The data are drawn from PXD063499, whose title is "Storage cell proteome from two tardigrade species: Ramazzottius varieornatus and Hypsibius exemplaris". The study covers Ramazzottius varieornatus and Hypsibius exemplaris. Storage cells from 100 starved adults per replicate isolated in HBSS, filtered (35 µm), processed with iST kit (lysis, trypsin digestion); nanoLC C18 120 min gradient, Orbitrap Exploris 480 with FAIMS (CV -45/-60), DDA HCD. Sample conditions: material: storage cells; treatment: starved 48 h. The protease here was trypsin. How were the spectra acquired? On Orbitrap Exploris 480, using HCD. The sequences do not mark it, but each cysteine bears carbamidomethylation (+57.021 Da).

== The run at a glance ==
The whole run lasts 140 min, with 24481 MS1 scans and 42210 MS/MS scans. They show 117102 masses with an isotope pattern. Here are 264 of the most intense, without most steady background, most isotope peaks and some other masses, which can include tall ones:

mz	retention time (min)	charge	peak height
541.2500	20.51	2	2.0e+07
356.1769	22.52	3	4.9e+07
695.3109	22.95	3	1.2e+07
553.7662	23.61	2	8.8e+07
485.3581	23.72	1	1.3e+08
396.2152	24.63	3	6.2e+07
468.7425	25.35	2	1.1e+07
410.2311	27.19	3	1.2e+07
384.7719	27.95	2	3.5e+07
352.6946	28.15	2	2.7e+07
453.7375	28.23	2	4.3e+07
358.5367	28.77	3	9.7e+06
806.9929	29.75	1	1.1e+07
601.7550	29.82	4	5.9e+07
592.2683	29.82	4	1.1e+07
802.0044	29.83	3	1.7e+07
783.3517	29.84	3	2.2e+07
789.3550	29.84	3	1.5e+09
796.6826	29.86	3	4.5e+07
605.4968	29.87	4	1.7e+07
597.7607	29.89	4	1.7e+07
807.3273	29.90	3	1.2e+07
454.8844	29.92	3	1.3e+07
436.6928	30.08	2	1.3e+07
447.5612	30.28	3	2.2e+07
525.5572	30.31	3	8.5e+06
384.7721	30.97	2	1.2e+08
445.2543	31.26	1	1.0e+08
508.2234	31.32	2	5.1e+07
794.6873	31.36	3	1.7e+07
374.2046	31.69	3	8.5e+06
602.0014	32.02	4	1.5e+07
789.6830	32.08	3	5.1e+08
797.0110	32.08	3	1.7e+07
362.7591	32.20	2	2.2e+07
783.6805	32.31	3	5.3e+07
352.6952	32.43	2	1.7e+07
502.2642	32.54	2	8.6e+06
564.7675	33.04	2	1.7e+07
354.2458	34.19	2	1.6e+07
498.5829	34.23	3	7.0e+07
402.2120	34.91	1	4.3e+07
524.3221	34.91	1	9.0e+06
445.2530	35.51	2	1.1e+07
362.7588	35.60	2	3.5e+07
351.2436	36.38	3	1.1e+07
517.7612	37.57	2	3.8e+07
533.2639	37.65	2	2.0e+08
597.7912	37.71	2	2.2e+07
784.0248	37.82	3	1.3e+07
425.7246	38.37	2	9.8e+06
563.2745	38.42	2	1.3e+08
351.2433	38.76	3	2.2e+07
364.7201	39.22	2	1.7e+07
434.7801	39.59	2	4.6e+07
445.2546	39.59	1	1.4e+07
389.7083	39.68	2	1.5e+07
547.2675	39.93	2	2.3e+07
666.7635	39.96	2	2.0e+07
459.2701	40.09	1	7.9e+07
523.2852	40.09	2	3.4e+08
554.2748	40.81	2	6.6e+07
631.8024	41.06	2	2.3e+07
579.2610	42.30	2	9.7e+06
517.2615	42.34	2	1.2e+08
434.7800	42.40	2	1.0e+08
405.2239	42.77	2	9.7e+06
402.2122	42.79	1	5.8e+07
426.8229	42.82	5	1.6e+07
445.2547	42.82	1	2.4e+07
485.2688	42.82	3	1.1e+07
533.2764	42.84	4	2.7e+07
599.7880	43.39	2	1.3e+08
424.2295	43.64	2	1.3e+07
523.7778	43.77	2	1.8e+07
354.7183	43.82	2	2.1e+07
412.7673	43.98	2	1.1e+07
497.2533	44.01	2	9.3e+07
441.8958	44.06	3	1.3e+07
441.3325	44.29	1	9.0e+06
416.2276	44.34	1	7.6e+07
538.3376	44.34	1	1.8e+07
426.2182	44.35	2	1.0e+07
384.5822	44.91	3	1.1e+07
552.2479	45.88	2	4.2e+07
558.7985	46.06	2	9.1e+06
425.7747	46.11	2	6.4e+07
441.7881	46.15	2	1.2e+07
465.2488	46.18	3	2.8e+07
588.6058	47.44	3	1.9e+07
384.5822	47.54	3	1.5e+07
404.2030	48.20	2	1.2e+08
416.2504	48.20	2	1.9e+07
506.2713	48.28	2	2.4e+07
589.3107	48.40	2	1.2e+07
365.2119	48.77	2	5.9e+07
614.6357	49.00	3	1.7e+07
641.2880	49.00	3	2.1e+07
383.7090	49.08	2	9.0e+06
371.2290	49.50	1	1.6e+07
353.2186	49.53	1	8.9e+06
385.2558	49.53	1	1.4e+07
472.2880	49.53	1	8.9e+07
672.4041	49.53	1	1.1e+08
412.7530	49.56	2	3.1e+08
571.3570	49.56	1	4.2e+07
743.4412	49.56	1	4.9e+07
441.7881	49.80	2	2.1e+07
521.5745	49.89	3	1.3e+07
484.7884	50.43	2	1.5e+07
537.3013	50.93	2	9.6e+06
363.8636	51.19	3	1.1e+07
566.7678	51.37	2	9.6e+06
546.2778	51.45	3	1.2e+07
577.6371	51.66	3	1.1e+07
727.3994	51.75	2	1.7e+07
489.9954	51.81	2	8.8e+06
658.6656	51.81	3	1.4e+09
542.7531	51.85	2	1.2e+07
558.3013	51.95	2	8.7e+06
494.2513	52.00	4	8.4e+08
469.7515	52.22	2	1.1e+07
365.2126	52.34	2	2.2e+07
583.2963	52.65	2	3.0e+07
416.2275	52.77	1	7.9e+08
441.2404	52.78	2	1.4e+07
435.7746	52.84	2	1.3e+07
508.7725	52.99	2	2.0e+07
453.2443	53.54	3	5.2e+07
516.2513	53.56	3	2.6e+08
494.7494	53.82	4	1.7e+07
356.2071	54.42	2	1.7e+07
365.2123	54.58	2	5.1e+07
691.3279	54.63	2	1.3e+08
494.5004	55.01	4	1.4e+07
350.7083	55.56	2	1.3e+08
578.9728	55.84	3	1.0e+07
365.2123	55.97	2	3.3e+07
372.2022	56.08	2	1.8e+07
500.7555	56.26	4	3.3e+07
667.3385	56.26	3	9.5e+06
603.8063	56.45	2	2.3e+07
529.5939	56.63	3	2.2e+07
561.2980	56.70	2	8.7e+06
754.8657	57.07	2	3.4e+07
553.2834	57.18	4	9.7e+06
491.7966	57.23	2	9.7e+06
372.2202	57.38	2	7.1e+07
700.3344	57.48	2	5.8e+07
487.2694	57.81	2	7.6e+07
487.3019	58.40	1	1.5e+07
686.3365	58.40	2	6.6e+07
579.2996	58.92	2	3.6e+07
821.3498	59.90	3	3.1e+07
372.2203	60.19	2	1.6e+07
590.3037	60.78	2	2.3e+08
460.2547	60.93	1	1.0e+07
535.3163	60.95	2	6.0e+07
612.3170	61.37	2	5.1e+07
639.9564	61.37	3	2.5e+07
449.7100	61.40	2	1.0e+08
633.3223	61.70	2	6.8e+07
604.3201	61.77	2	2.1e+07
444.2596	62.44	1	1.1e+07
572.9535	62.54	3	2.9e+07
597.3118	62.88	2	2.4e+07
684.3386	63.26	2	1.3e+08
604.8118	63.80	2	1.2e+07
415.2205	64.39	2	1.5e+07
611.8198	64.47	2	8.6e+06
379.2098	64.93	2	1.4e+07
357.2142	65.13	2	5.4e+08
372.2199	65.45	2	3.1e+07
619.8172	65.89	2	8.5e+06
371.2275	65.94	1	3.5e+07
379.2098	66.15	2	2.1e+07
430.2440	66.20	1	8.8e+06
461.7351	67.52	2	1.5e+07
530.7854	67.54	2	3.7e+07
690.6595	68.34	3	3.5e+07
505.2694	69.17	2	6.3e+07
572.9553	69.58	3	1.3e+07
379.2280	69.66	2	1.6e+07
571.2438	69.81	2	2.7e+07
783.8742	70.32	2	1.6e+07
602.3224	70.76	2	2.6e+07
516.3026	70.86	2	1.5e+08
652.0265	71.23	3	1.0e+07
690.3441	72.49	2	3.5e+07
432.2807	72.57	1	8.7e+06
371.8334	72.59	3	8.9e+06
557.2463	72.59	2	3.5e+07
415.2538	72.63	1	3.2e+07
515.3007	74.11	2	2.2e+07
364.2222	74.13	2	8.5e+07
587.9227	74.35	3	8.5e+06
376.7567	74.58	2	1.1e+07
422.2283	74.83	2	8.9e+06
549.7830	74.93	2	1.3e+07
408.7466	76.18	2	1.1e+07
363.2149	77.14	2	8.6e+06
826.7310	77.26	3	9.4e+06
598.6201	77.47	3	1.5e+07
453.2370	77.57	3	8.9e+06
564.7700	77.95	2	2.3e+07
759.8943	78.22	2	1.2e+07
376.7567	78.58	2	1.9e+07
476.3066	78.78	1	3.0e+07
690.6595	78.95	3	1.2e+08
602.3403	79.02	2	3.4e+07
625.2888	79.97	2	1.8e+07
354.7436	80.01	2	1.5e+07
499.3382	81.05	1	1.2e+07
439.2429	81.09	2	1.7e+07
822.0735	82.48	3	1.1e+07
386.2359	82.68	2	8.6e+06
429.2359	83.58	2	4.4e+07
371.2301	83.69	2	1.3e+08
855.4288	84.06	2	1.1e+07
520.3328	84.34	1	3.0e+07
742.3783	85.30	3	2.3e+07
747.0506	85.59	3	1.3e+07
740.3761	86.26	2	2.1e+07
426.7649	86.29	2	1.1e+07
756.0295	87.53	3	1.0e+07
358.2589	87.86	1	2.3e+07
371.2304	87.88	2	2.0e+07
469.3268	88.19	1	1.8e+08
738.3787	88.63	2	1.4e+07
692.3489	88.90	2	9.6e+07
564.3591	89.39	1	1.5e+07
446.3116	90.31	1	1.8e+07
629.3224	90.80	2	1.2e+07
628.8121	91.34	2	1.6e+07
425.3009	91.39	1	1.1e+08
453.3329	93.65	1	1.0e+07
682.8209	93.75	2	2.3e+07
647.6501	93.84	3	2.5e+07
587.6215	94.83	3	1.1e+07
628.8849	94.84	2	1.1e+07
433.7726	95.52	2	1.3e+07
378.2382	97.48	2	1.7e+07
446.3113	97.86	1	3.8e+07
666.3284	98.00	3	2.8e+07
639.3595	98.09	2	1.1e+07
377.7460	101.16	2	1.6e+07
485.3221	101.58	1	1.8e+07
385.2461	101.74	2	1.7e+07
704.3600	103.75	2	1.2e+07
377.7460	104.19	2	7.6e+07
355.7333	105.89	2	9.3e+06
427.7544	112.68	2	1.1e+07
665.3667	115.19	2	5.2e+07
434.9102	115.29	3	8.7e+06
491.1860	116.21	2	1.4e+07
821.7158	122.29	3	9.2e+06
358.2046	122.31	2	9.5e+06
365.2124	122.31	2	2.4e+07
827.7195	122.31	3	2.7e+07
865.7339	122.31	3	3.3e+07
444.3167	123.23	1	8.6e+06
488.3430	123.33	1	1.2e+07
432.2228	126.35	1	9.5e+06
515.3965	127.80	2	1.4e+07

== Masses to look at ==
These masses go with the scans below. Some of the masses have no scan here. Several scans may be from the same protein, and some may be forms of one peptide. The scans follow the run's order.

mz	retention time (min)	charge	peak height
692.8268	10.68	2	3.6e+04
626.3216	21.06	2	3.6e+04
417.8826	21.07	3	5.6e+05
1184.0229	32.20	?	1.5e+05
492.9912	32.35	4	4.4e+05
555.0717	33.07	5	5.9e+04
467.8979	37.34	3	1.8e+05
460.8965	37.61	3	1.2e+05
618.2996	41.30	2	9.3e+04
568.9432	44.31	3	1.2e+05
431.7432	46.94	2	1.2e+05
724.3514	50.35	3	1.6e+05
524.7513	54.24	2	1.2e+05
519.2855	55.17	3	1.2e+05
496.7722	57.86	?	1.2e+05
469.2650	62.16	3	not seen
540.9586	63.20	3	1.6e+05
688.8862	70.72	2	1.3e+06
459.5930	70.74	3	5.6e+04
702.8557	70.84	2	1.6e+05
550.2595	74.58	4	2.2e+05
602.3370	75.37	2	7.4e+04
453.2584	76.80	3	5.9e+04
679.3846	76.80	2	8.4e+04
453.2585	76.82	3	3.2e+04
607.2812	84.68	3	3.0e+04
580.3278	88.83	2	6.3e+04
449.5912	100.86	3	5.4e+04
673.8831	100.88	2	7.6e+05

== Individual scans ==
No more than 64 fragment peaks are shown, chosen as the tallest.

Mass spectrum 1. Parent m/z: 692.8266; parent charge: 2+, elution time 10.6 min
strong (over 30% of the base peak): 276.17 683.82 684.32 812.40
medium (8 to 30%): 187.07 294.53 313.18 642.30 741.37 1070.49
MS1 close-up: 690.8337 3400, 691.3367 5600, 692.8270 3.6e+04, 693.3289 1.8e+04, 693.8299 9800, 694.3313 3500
Fragment assignments: b2 187.07, y2 276.17, y6 642.30, precursor-H2O++ 683.82, precursor-NH3++ 684.32, y7 741.37, y8 812.40, y10 1070.49
Best hit: EGKEEAVHGGDTR - secure

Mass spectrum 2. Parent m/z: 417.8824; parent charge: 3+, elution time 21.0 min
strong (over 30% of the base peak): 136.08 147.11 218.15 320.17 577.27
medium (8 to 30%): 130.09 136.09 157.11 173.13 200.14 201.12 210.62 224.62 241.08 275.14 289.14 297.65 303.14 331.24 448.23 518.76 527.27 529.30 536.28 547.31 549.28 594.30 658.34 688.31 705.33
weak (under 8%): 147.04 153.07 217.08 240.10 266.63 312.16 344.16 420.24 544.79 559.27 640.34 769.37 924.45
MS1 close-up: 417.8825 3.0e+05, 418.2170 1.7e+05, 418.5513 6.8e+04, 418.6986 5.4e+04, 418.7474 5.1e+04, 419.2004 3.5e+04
Fragment assignments: y1-NH3 130.09, imm(Y) 136.08, y1 147.11, y2-H2O 200.14, y2-NH3 201.12, ES internal 217.08, y2 218.15, b3++ 224.62, b4++ 289.14, b2-NH3 303.14, b2 320.17, y3 331.24, b5-H2O++ 344.16, a3 420.24, b3 448.23, y5-H2O 529.30, y9-NH3++ 536.28, y9++ 544.79, y5 547.31, a4 549.28, b4-H2O 559.27, b4 577.27, y6-NH3 658.34, b5-NH3 688.31, b5 705.33
Best hit: YRQEQESIAK - secure

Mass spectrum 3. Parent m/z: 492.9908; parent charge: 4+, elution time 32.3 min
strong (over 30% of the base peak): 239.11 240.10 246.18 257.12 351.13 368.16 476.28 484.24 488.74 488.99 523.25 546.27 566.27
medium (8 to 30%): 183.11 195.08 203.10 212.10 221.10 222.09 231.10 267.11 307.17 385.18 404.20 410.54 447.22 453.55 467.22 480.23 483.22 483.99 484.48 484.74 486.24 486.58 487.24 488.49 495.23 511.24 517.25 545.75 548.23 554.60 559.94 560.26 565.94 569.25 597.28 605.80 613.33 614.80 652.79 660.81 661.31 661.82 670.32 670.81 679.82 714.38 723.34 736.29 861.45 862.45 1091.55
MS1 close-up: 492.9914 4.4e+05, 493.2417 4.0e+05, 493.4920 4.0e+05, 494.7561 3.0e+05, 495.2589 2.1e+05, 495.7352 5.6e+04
Fragment assignments: TE-CO internal 203.10, TE internal 231.10, b2-H2O 239.11, b2-NH3 240.10, y2 246.18, b2 257.12, EH internal 267.11, y5++ 307.17, b3-NH3 368.16, b3 385.18, VEHT internal 467.22, y12+++ 486.24, y12+++ M+1 486.58, y8-NH3++ 487.24, precursor-H2O++++ 488.49, b4-H2O 495.23, b9-H2O++ 545.75, y9++ 546.27, y10-H2O++ 605.80, y5 613.33, y10++ 614.80, y11-H2O++ 670.32, y11-NH3++ 670.81, y6 714.38, b6-H2O 723.34, y7 861.45, y7 M+1 862.45, y9 1091.55
Best hit: QQQQVEHTEFTHTEVK - secure

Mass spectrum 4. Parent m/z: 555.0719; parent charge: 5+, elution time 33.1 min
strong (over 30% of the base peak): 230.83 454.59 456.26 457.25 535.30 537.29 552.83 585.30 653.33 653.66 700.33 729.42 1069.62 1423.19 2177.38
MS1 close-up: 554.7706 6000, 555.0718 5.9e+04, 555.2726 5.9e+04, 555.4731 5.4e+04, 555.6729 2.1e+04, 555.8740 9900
Fragment assignments: b4 456.26, y10++ 535.30, b5 585.30, y18+++ 653.33, b6 700.33, y7 729.42
Best hit: VREAEDNPDHPQADQPDKPSEVVAK - probable

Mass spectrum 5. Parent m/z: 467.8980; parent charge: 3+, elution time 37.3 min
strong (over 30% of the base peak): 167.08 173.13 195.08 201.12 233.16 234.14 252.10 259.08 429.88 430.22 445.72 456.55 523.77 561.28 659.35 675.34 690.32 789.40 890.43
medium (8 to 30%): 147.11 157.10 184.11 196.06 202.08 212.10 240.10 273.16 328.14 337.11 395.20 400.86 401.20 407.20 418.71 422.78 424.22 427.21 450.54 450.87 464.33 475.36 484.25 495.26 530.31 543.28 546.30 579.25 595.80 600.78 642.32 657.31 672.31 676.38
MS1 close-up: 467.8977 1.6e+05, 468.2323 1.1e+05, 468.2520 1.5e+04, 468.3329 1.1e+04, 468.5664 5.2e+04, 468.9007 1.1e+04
Fragment assignments: y1 147.11, GV internal 157.10, VT-CO internal 173.13, a2 184.11, b2-NH3 195.08, VT internal 201.12, SGG internal 202.08, b2 212.10, y2 234.14, HW[Trp->Kynurenin] internal 328.14, y6++ 395.20, y3-NH3 407.20, y3 424.22, y12+++ 429.88, y7++ 445.72, y8++ 495.26, y9++ 523.77, y4-H2O 543.28, y4 561.28, y11++ 595.80, y5-H2O 672.31, y5 690.32, y6 789.40, y7 890.43
Best hit: NPSGGVTVEHW[Trp->Kynurenin]SK - probable

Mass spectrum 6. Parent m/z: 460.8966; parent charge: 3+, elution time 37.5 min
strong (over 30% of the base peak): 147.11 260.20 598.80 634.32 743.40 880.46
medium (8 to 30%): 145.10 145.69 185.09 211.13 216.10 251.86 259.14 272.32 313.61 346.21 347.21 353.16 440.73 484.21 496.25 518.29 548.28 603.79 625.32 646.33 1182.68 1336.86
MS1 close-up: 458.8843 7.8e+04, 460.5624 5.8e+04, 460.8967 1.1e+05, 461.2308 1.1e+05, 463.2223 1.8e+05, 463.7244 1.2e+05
Fragment assignments: y1 147.11, b2 185.09, SQ internal 216.10, y2 260.20, SQH internal 353.16, y7++ 440.73, b5-NH3 484.21, y8-NH3++ 496.25, y4 518.29, y9++ 548.28, y10++ 598.80, y11-H2O++ 625.32, y11++ 634.32, y5 646.33, y6 743.40, y7 880.46
Best hit: [Acetyl]-AATSQHPQEELK - secure

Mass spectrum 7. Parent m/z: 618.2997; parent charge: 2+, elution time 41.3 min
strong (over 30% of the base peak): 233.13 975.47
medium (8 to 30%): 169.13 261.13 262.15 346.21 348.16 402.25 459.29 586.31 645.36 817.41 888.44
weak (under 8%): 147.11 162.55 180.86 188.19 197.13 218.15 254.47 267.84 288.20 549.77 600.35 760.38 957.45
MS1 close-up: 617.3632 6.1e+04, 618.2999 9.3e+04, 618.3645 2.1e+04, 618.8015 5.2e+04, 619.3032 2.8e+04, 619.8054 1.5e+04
Fragment assignments: y1 147.11, b2-CH4SO 197.13, y2 218.15, a2 233.13, b2 261.13, y4 346.21, b3 348.16, y5 459.29, y7 645.36, y8 760.38, y9 817.41, y10 888.44, y11 975.47
Best hit: M[Oxidation]ISAGDGEIGAAK - secure

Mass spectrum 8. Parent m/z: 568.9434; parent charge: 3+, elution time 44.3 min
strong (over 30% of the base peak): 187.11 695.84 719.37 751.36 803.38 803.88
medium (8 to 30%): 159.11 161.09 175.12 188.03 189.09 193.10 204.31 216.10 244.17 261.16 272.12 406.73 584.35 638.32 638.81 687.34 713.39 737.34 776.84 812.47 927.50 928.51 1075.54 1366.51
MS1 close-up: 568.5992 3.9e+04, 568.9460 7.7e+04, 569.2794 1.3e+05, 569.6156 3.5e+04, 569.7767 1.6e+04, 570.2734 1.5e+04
Fragment assignments: a2 159.11, b2 187.11, SQ internal 216.10, y2 244.17, y7++ 406.73, y5 584.35, y11++ 638.32, y12++ 695.84, y6 713.39, y13-NH3++ 751.36, y14++ 803.38, y14++ M+1 803.88, y7 812.47, y8 927.50
Best hit: VSQDNSFDVERPSPK - secure

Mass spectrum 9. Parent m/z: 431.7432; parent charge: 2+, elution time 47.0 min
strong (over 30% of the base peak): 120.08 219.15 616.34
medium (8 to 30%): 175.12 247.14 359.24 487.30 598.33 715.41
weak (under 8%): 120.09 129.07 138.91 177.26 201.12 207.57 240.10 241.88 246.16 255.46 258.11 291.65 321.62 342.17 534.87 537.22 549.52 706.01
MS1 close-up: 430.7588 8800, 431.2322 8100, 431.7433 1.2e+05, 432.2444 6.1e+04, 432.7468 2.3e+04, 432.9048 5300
Fragment assignments: imm(F) 120.08, y1 175.12, a2 219.15, EQ-H2O internal 240.10, y2 246.16, b2 247.14, EQ internal 258.11, y3 359.24, y4 487.30, y5-H2O 598.33, y5 616.34, y6 715.41
Best hit: FVEQLAR - secure

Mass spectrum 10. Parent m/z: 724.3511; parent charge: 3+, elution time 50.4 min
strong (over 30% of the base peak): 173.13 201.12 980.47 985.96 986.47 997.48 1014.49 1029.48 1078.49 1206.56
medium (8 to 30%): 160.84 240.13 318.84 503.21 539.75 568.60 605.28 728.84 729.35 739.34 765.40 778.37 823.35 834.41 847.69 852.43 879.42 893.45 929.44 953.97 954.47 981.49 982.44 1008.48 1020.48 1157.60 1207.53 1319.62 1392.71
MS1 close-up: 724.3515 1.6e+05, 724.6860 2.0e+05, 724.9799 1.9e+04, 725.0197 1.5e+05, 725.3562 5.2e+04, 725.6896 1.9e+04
Fragment assignments: a2 173.13, b2 201.12, b3-H2O 240.13, y10++ 539.75, y5 605.28, y13++ 728.84, y14++ 778.37, y7 823.35, b17++ 834.41, b9 852.43, y19-CH4SO++ 953.97, y19-CH4SO++ M+1 954.47, y19++ 985.96, y19++ M+1 986.47, y20-CH4SO++ 997.48, y10-CH4SO 1014.49, y20-H2O++ 1020.48, y20++ 1029.48, y10 1078.49, y11 1206.56, y12 1319.62
Best hit: ISGGTAEVHLQPSAAM[Oxidation]TEEAR - secure

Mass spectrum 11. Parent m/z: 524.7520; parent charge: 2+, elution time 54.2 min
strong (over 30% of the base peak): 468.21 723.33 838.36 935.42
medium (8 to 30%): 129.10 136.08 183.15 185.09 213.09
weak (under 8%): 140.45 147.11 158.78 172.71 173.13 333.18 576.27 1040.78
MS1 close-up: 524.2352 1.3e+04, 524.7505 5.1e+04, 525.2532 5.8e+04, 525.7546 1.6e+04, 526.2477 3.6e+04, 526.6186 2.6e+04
Fragment assignments: y1-H2O 129.10, y1 147.11, a2 183.15, PD-CO internal 185.09, PD internal 213.09, y3 333.18, y8++ 468.21, y5 576.27, y6 723.33, y7 838.36, y8 935.42
Best hit: LPDFNEGEK - secure

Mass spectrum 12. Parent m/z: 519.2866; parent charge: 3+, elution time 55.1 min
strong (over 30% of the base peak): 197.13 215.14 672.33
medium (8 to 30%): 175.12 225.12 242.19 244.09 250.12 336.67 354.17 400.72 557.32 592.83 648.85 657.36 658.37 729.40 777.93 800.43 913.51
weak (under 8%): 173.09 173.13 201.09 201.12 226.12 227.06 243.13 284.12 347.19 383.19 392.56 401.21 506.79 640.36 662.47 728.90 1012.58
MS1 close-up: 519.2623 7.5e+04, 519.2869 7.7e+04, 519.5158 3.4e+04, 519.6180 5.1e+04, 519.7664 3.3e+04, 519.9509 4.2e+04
Fragment assignments: AT internal 173.09, TV-CO internal 173.13, y1 175.12, EA internal 201.09, TV internal 201.12, a2 215.14, b2-H2O 225.12, LK internal 242.19, b2 243.13, y6++ 336.67, b3-H2O 354.17, y7++ 400.72, y9++ 506.79, y10++ 557.32, y11++ 592.83, y12-NH3++ 648.85, y12++ 657.36, y6 672.33, y7 800.43, y8 913.51, y9 1012.58
Best hit: ELEATVLKPAEAER - probable

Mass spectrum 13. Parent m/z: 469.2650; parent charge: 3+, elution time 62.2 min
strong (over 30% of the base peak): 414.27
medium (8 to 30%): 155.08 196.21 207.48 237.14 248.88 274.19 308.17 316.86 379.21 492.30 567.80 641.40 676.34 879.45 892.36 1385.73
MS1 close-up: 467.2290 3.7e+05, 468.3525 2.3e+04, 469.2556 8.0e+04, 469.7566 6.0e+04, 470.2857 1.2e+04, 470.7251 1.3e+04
Fragment assignments: PG internal 155.08, b2 237.14, b3 308.17, b4 379.21, y4 414.27, b5 492.30, y6 641.40, b7-H2O 676.34
Best hit: VHAAIDSANIPGLK - probable

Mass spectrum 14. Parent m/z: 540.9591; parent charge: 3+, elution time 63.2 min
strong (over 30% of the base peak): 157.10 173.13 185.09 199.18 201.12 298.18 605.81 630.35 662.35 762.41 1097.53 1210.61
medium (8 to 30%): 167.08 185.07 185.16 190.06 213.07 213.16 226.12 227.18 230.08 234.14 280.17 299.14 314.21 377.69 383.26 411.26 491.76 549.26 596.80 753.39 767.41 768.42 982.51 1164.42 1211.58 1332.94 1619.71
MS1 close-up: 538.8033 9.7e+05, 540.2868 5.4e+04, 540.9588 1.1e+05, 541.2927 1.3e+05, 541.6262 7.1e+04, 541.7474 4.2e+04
Fragment assignments: a2 157.10, b2-H2O 167.08, SL-CO internal 173.13, b2 185.09, LL-CO internal 199.18, SL internal 201.12, LL internal 227.18, y2 234.14, b3-H2O 280.17, b3 298.18, SLL internal 314.21, a4 383.26, b4 411.26, y9++ 491.76, y10++ 549.26, y11-H2O++ 596.80, y11++ 605.81, y6 630.35, y12++ 662.35, y14++ 762.41, y7 767.41, y9 982.51, y10 1097.53, y11 1210.61
Best hit: PSLLLDSQHPEGLSK - secure

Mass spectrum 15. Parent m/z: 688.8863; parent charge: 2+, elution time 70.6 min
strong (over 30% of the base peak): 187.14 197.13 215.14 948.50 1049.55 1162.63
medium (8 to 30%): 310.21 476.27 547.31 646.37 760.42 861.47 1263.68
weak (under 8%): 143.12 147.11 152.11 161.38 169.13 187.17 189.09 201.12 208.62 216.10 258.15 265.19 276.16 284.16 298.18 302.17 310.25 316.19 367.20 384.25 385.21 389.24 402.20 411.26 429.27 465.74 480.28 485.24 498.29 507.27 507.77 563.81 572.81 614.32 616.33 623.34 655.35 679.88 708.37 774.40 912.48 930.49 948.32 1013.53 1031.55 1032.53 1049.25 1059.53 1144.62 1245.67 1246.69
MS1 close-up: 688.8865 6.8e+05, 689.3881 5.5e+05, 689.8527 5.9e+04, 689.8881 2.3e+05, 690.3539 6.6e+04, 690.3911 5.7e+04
Fragment assignments: y1 147.11, a2 187.14, TS internal 189.09, b2-H2O 197.13, SL internal 201.12, b2 215.14, TN internal 216.10, y2-H2O 258.15, y2 276.16, TLT-H2O internal 298.18, b3-H2O 310.21, TLT internal 316.19, y3 389.24, STNV internal 402.20, b4-H2O 411.26, b4 429.27, y4 476.27, b5-H2O 498.29, y5 547.31, y11-H2O++ 572.81, y12-H2O++ 623.34, y6 646.37, precursor-H2O++ 679.88, y7 760.42, y8 861.47, y9-H2O 930.49, y9 948.50, y10-H2O 1031.55, y10-NH3 1032.53, y10 1049.55, y11-H2O 1144.62, y11 1162.63, y12-H2O 1245.67, y12 1263.68
Best hit: ITLTSTNVASLEK - secure

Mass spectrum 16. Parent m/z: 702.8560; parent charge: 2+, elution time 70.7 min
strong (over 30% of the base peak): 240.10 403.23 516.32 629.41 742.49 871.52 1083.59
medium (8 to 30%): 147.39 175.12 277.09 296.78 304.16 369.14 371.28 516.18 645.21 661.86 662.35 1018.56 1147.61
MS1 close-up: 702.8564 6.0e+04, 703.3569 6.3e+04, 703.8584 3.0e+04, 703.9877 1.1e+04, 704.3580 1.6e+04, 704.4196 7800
Fragment assignments: y1 175.12, b2-H2O 240.10, EM[Oxidation] internal 277.09, y2 304.16, b3-H2O 369.14, y3 403.23, b4-H2O 516.18, y4 516.32, y5 629.41, b5-H2O 645.21, y6 742.49, y7 871.52, y8 1018.56, y9 1147.61
Best hit: EQEM[Oxidation]EILIVER - secure

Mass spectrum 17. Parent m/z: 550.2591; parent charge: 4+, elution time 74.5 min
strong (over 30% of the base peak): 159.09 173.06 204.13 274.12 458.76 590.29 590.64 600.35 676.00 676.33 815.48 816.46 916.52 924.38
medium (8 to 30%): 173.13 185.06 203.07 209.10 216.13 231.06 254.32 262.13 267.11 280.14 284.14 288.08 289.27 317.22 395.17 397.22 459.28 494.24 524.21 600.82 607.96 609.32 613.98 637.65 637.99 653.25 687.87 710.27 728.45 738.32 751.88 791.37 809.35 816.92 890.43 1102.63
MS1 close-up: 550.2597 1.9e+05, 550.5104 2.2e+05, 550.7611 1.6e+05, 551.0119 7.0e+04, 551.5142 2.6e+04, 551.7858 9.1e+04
Fragment assignments: imm(W) 159.09, b2 173.06, DD-CO internal 203.07, y2 204.13, AH internal 209.10, SK internal 216.13, DD internal 231.06, HE internal 267.11, AAH internal 280.14, PW internal 284.14, b3 288.08, y3 317.22, DAAH internal 395.17, PWL internal 397.22, y8++ 458.76, y15+++ 590.29, y5 600.35, y10++ 609.32, y16+++ 613.98, y17+++ 637.65, y17+++ M+1 637.99, y18+++ 676.00, y18+++ M+1 676.33, y6 728.45, y13++ 751.88, y7 815.48, y8 916.52
Best hit: GDDAAHEEGVDWTSKPWLGK - secure

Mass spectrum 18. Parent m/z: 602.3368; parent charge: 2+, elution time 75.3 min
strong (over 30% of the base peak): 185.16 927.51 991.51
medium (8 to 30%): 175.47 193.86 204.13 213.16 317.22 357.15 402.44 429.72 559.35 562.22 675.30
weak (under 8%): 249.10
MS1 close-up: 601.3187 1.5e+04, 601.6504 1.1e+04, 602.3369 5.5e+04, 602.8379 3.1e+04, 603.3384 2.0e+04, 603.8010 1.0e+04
Fragment assignments: a2 185.16, y2 204.13, b2 213.16, y3 317.22, y5 559.35, y9-CH4SO 927.51, y9 991.51
Best hit: LVGEVM[Oxidation]EIIGK - probable

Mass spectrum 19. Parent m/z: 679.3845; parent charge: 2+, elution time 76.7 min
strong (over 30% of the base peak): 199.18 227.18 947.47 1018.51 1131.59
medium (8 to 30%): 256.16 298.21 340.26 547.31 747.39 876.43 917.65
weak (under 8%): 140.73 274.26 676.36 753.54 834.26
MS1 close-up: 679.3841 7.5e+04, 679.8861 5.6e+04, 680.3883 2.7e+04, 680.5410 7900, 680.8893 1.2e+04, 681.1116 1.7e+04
Fragment assignments: a2 199.18, b2 227.18, LAA internal 256.16, ILA internal 298.21, b3 340.26, y5 547.31, y6 676.36, y7 747.39, y8 876.43, y9 947.47, y10 1018.51, y11 1131.59
Best hit: IILAAEAEAESIK - secure

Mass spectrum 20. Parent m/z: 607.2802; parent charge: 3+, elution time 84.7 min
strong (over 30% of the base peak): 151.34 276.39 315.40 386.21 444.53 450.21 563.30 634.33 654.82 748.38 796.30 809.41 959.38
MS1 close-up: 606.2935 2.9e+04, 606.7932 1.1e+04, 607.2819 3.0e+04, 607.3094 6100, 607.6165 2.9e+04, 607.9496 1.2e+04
Fragment assignments: y4-CH4SO 386.21, y4 450.21, y5 563.30, y6 634.33, y7 748.38, b8 959.38
Best hit: DIHDEEGYLNALGM[Oxidation]AR - probable

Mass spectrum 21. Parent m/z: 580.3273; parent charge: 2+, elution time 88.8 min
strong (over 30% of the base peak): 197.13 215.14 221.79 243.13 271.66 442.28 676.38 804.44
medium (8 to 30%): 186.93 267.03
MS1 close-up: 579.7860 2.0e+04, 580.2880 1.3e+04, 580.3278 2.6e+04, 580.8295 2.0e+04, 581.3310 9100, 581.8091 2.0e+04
Fragment assignments: a2 215.14, b2 243.13, y4 442.28, y6 676.38, y7 804.44
Best hit: ELLQSFGPLR - probable

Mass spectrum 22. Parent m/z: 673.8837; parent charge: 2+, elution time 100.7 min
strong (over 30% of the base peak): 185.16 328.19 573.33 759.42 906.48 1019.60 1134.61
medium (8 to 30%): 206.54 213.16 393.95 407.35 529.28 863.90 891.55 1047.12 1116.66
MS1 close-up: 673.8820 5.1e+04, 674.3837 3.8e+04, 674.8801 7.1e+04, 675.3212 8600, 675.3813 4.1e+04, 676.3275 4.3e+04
Fragment assignments: a2 185.16, b2 213.16, b3 328.19, y5 573.33, y7 759.42, y8 906.48, y9 1019.60, y10 1134.61
Best hit: VIDLFSVPETVK - probable

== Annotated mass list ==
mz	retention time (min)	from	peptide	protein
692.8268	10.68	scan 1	EGKEEAVHGGDTR	Small ribosomal subunit protein uS10 (A0A1W0W9U4)
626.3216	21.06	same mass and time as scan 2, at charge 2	YRQEQESIAK	CAHS 94205
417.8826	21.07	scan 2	YRQEQESIAK	CAHS 94205
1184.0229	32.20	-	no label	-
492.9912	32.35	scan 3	QQQQVEHTEFTHTEVK	CAHS 94205
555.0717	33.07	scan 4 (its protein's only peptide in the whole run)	VREAEDNPDHPQADQPDKPSEVVAK	Uncharacterized protein (A0A1D1UEJ7) (rests on one peptide)
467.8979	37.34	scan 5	NPSGGVTVEHW[Trp->Kynurenin]SK	SEA domain-containing protein (A0A9X6N8W2)
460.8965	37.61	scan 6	[Acetyl]-AATSQHPQEELK	Small ribosomal subunit protein uS10 (A0A1W0W9U4)
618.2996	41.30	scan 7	M[Oxidation]ISAGDGEIGAAK	Flotillin-1 (A0A1W0WC05)
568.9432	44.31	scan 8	VSQDNSFDVERPSPK	Histidine ammonia-lyase (A0A1W0WFN5)
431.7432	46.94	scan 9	FVEQLAR	Titin (A0A1W0X4I0)
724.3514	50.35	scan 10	ISGGTAEVHLQPSAAM[Oxidation]TEEAR	CAHS 94205
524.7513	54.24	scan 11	LPDFNEGEK	Titin (A0A1W0X4I0)
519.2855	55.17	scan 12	ELEATVLKPAEAER	Flotillin-1 (A0A1W0WC05)
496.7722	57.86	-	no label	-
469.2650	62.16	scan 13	VHAAIDSANIPGLK	SEA domain-containing protein (A0A9X6N8W2)
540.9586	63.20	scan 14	PSLLLDSQHPEGLSK	Titin (A0A1W0X4I0)
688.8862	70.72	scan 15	ITLTSTNVASLEK	Small ribosomal subunit protein uS10 (A0A1W0W9U4)
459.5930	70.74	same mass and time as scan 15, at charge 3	ITLTSTNVASLEK	Small ribosomal subunit protein uS10 (A0A1W0W9U4)
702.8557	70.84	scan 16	EQEM[Oxidation]EILIVER	Flotillin-1 (A0A1W0WC05)
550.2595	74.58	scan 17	GDDAAHEEGVDWTSKPWLGK	SAHS8 (A0A1D1UJQ1)
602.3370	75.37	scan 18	LVGEVM[Oxidation]EIIGK	Flotillin-1 (A0A1W0WC05)
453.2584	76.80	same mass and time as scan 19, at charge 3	IILAAEAEAESIK	Flotillin-1 (A0A1W0WC05)
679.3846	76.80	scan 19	IILAAEAEAESIK	Flotillin-1 (A0A1W0WC05)
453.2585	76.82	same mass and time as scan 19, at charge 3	IILAAEAEAESIK	Flotillin-1 (A0A1W0WC05)
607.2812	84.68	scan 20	DIHDEEGYLNALGM[Oxidation]AR	Flotillin-1 (A0A1W0WC05)
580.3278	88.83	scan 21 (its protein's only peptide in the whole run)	ELLQSFGPLR	Splicing factor U2AF subunit (A0A1W0WUG3) (rests on one peptide)
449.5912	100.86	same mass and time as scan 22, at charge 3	VIDLFSVPETVK	Small ribosomal subunit protein uS10 (A0A1W0W9U4)
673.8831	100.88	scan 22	VIDLFSVPETVK	Small ribosomal subunit protein uS10 (A0A1W0W9U4)

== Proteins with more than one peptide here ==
- Scans 1, 6, 15 and 22: 4 peptides of Small ribosomal subunit protein uS10 (BV898_13769, A0A1W0W9U4). These scans cover residues 2-26, 30-42 and 96-107 of its 127 residues.
- Scans 2, 3 and 10: 3 peptides of Cytosolic-abundant heat soluble protein 94205 (CAHS 94205, P0CU45). These scans cover residues 29-44, 78-98 and 104-113 of its 227 residues.
- Scans 5 and 13: 2 peptides of SEA domain-containing protein (BV898_14514, A0A9X6N8W2). These scans cover residues 129-155 of its 519 residues.
- Scans 7, 12, 16, 18, 19 and 20: 6 peptides of Flotillin-1 (BV898_12975, A0A1W0WC05). These scans cover residues 157-172, 255-265, 282-295, 309-321 and 384-407 of its 436 residues.
- Scans 9, 11 and 14: 3 peptides of Titin (BV898_03581, A0A1W0X4I0). These scans cover residues 710-724 and 749-764 of its 1138 residues.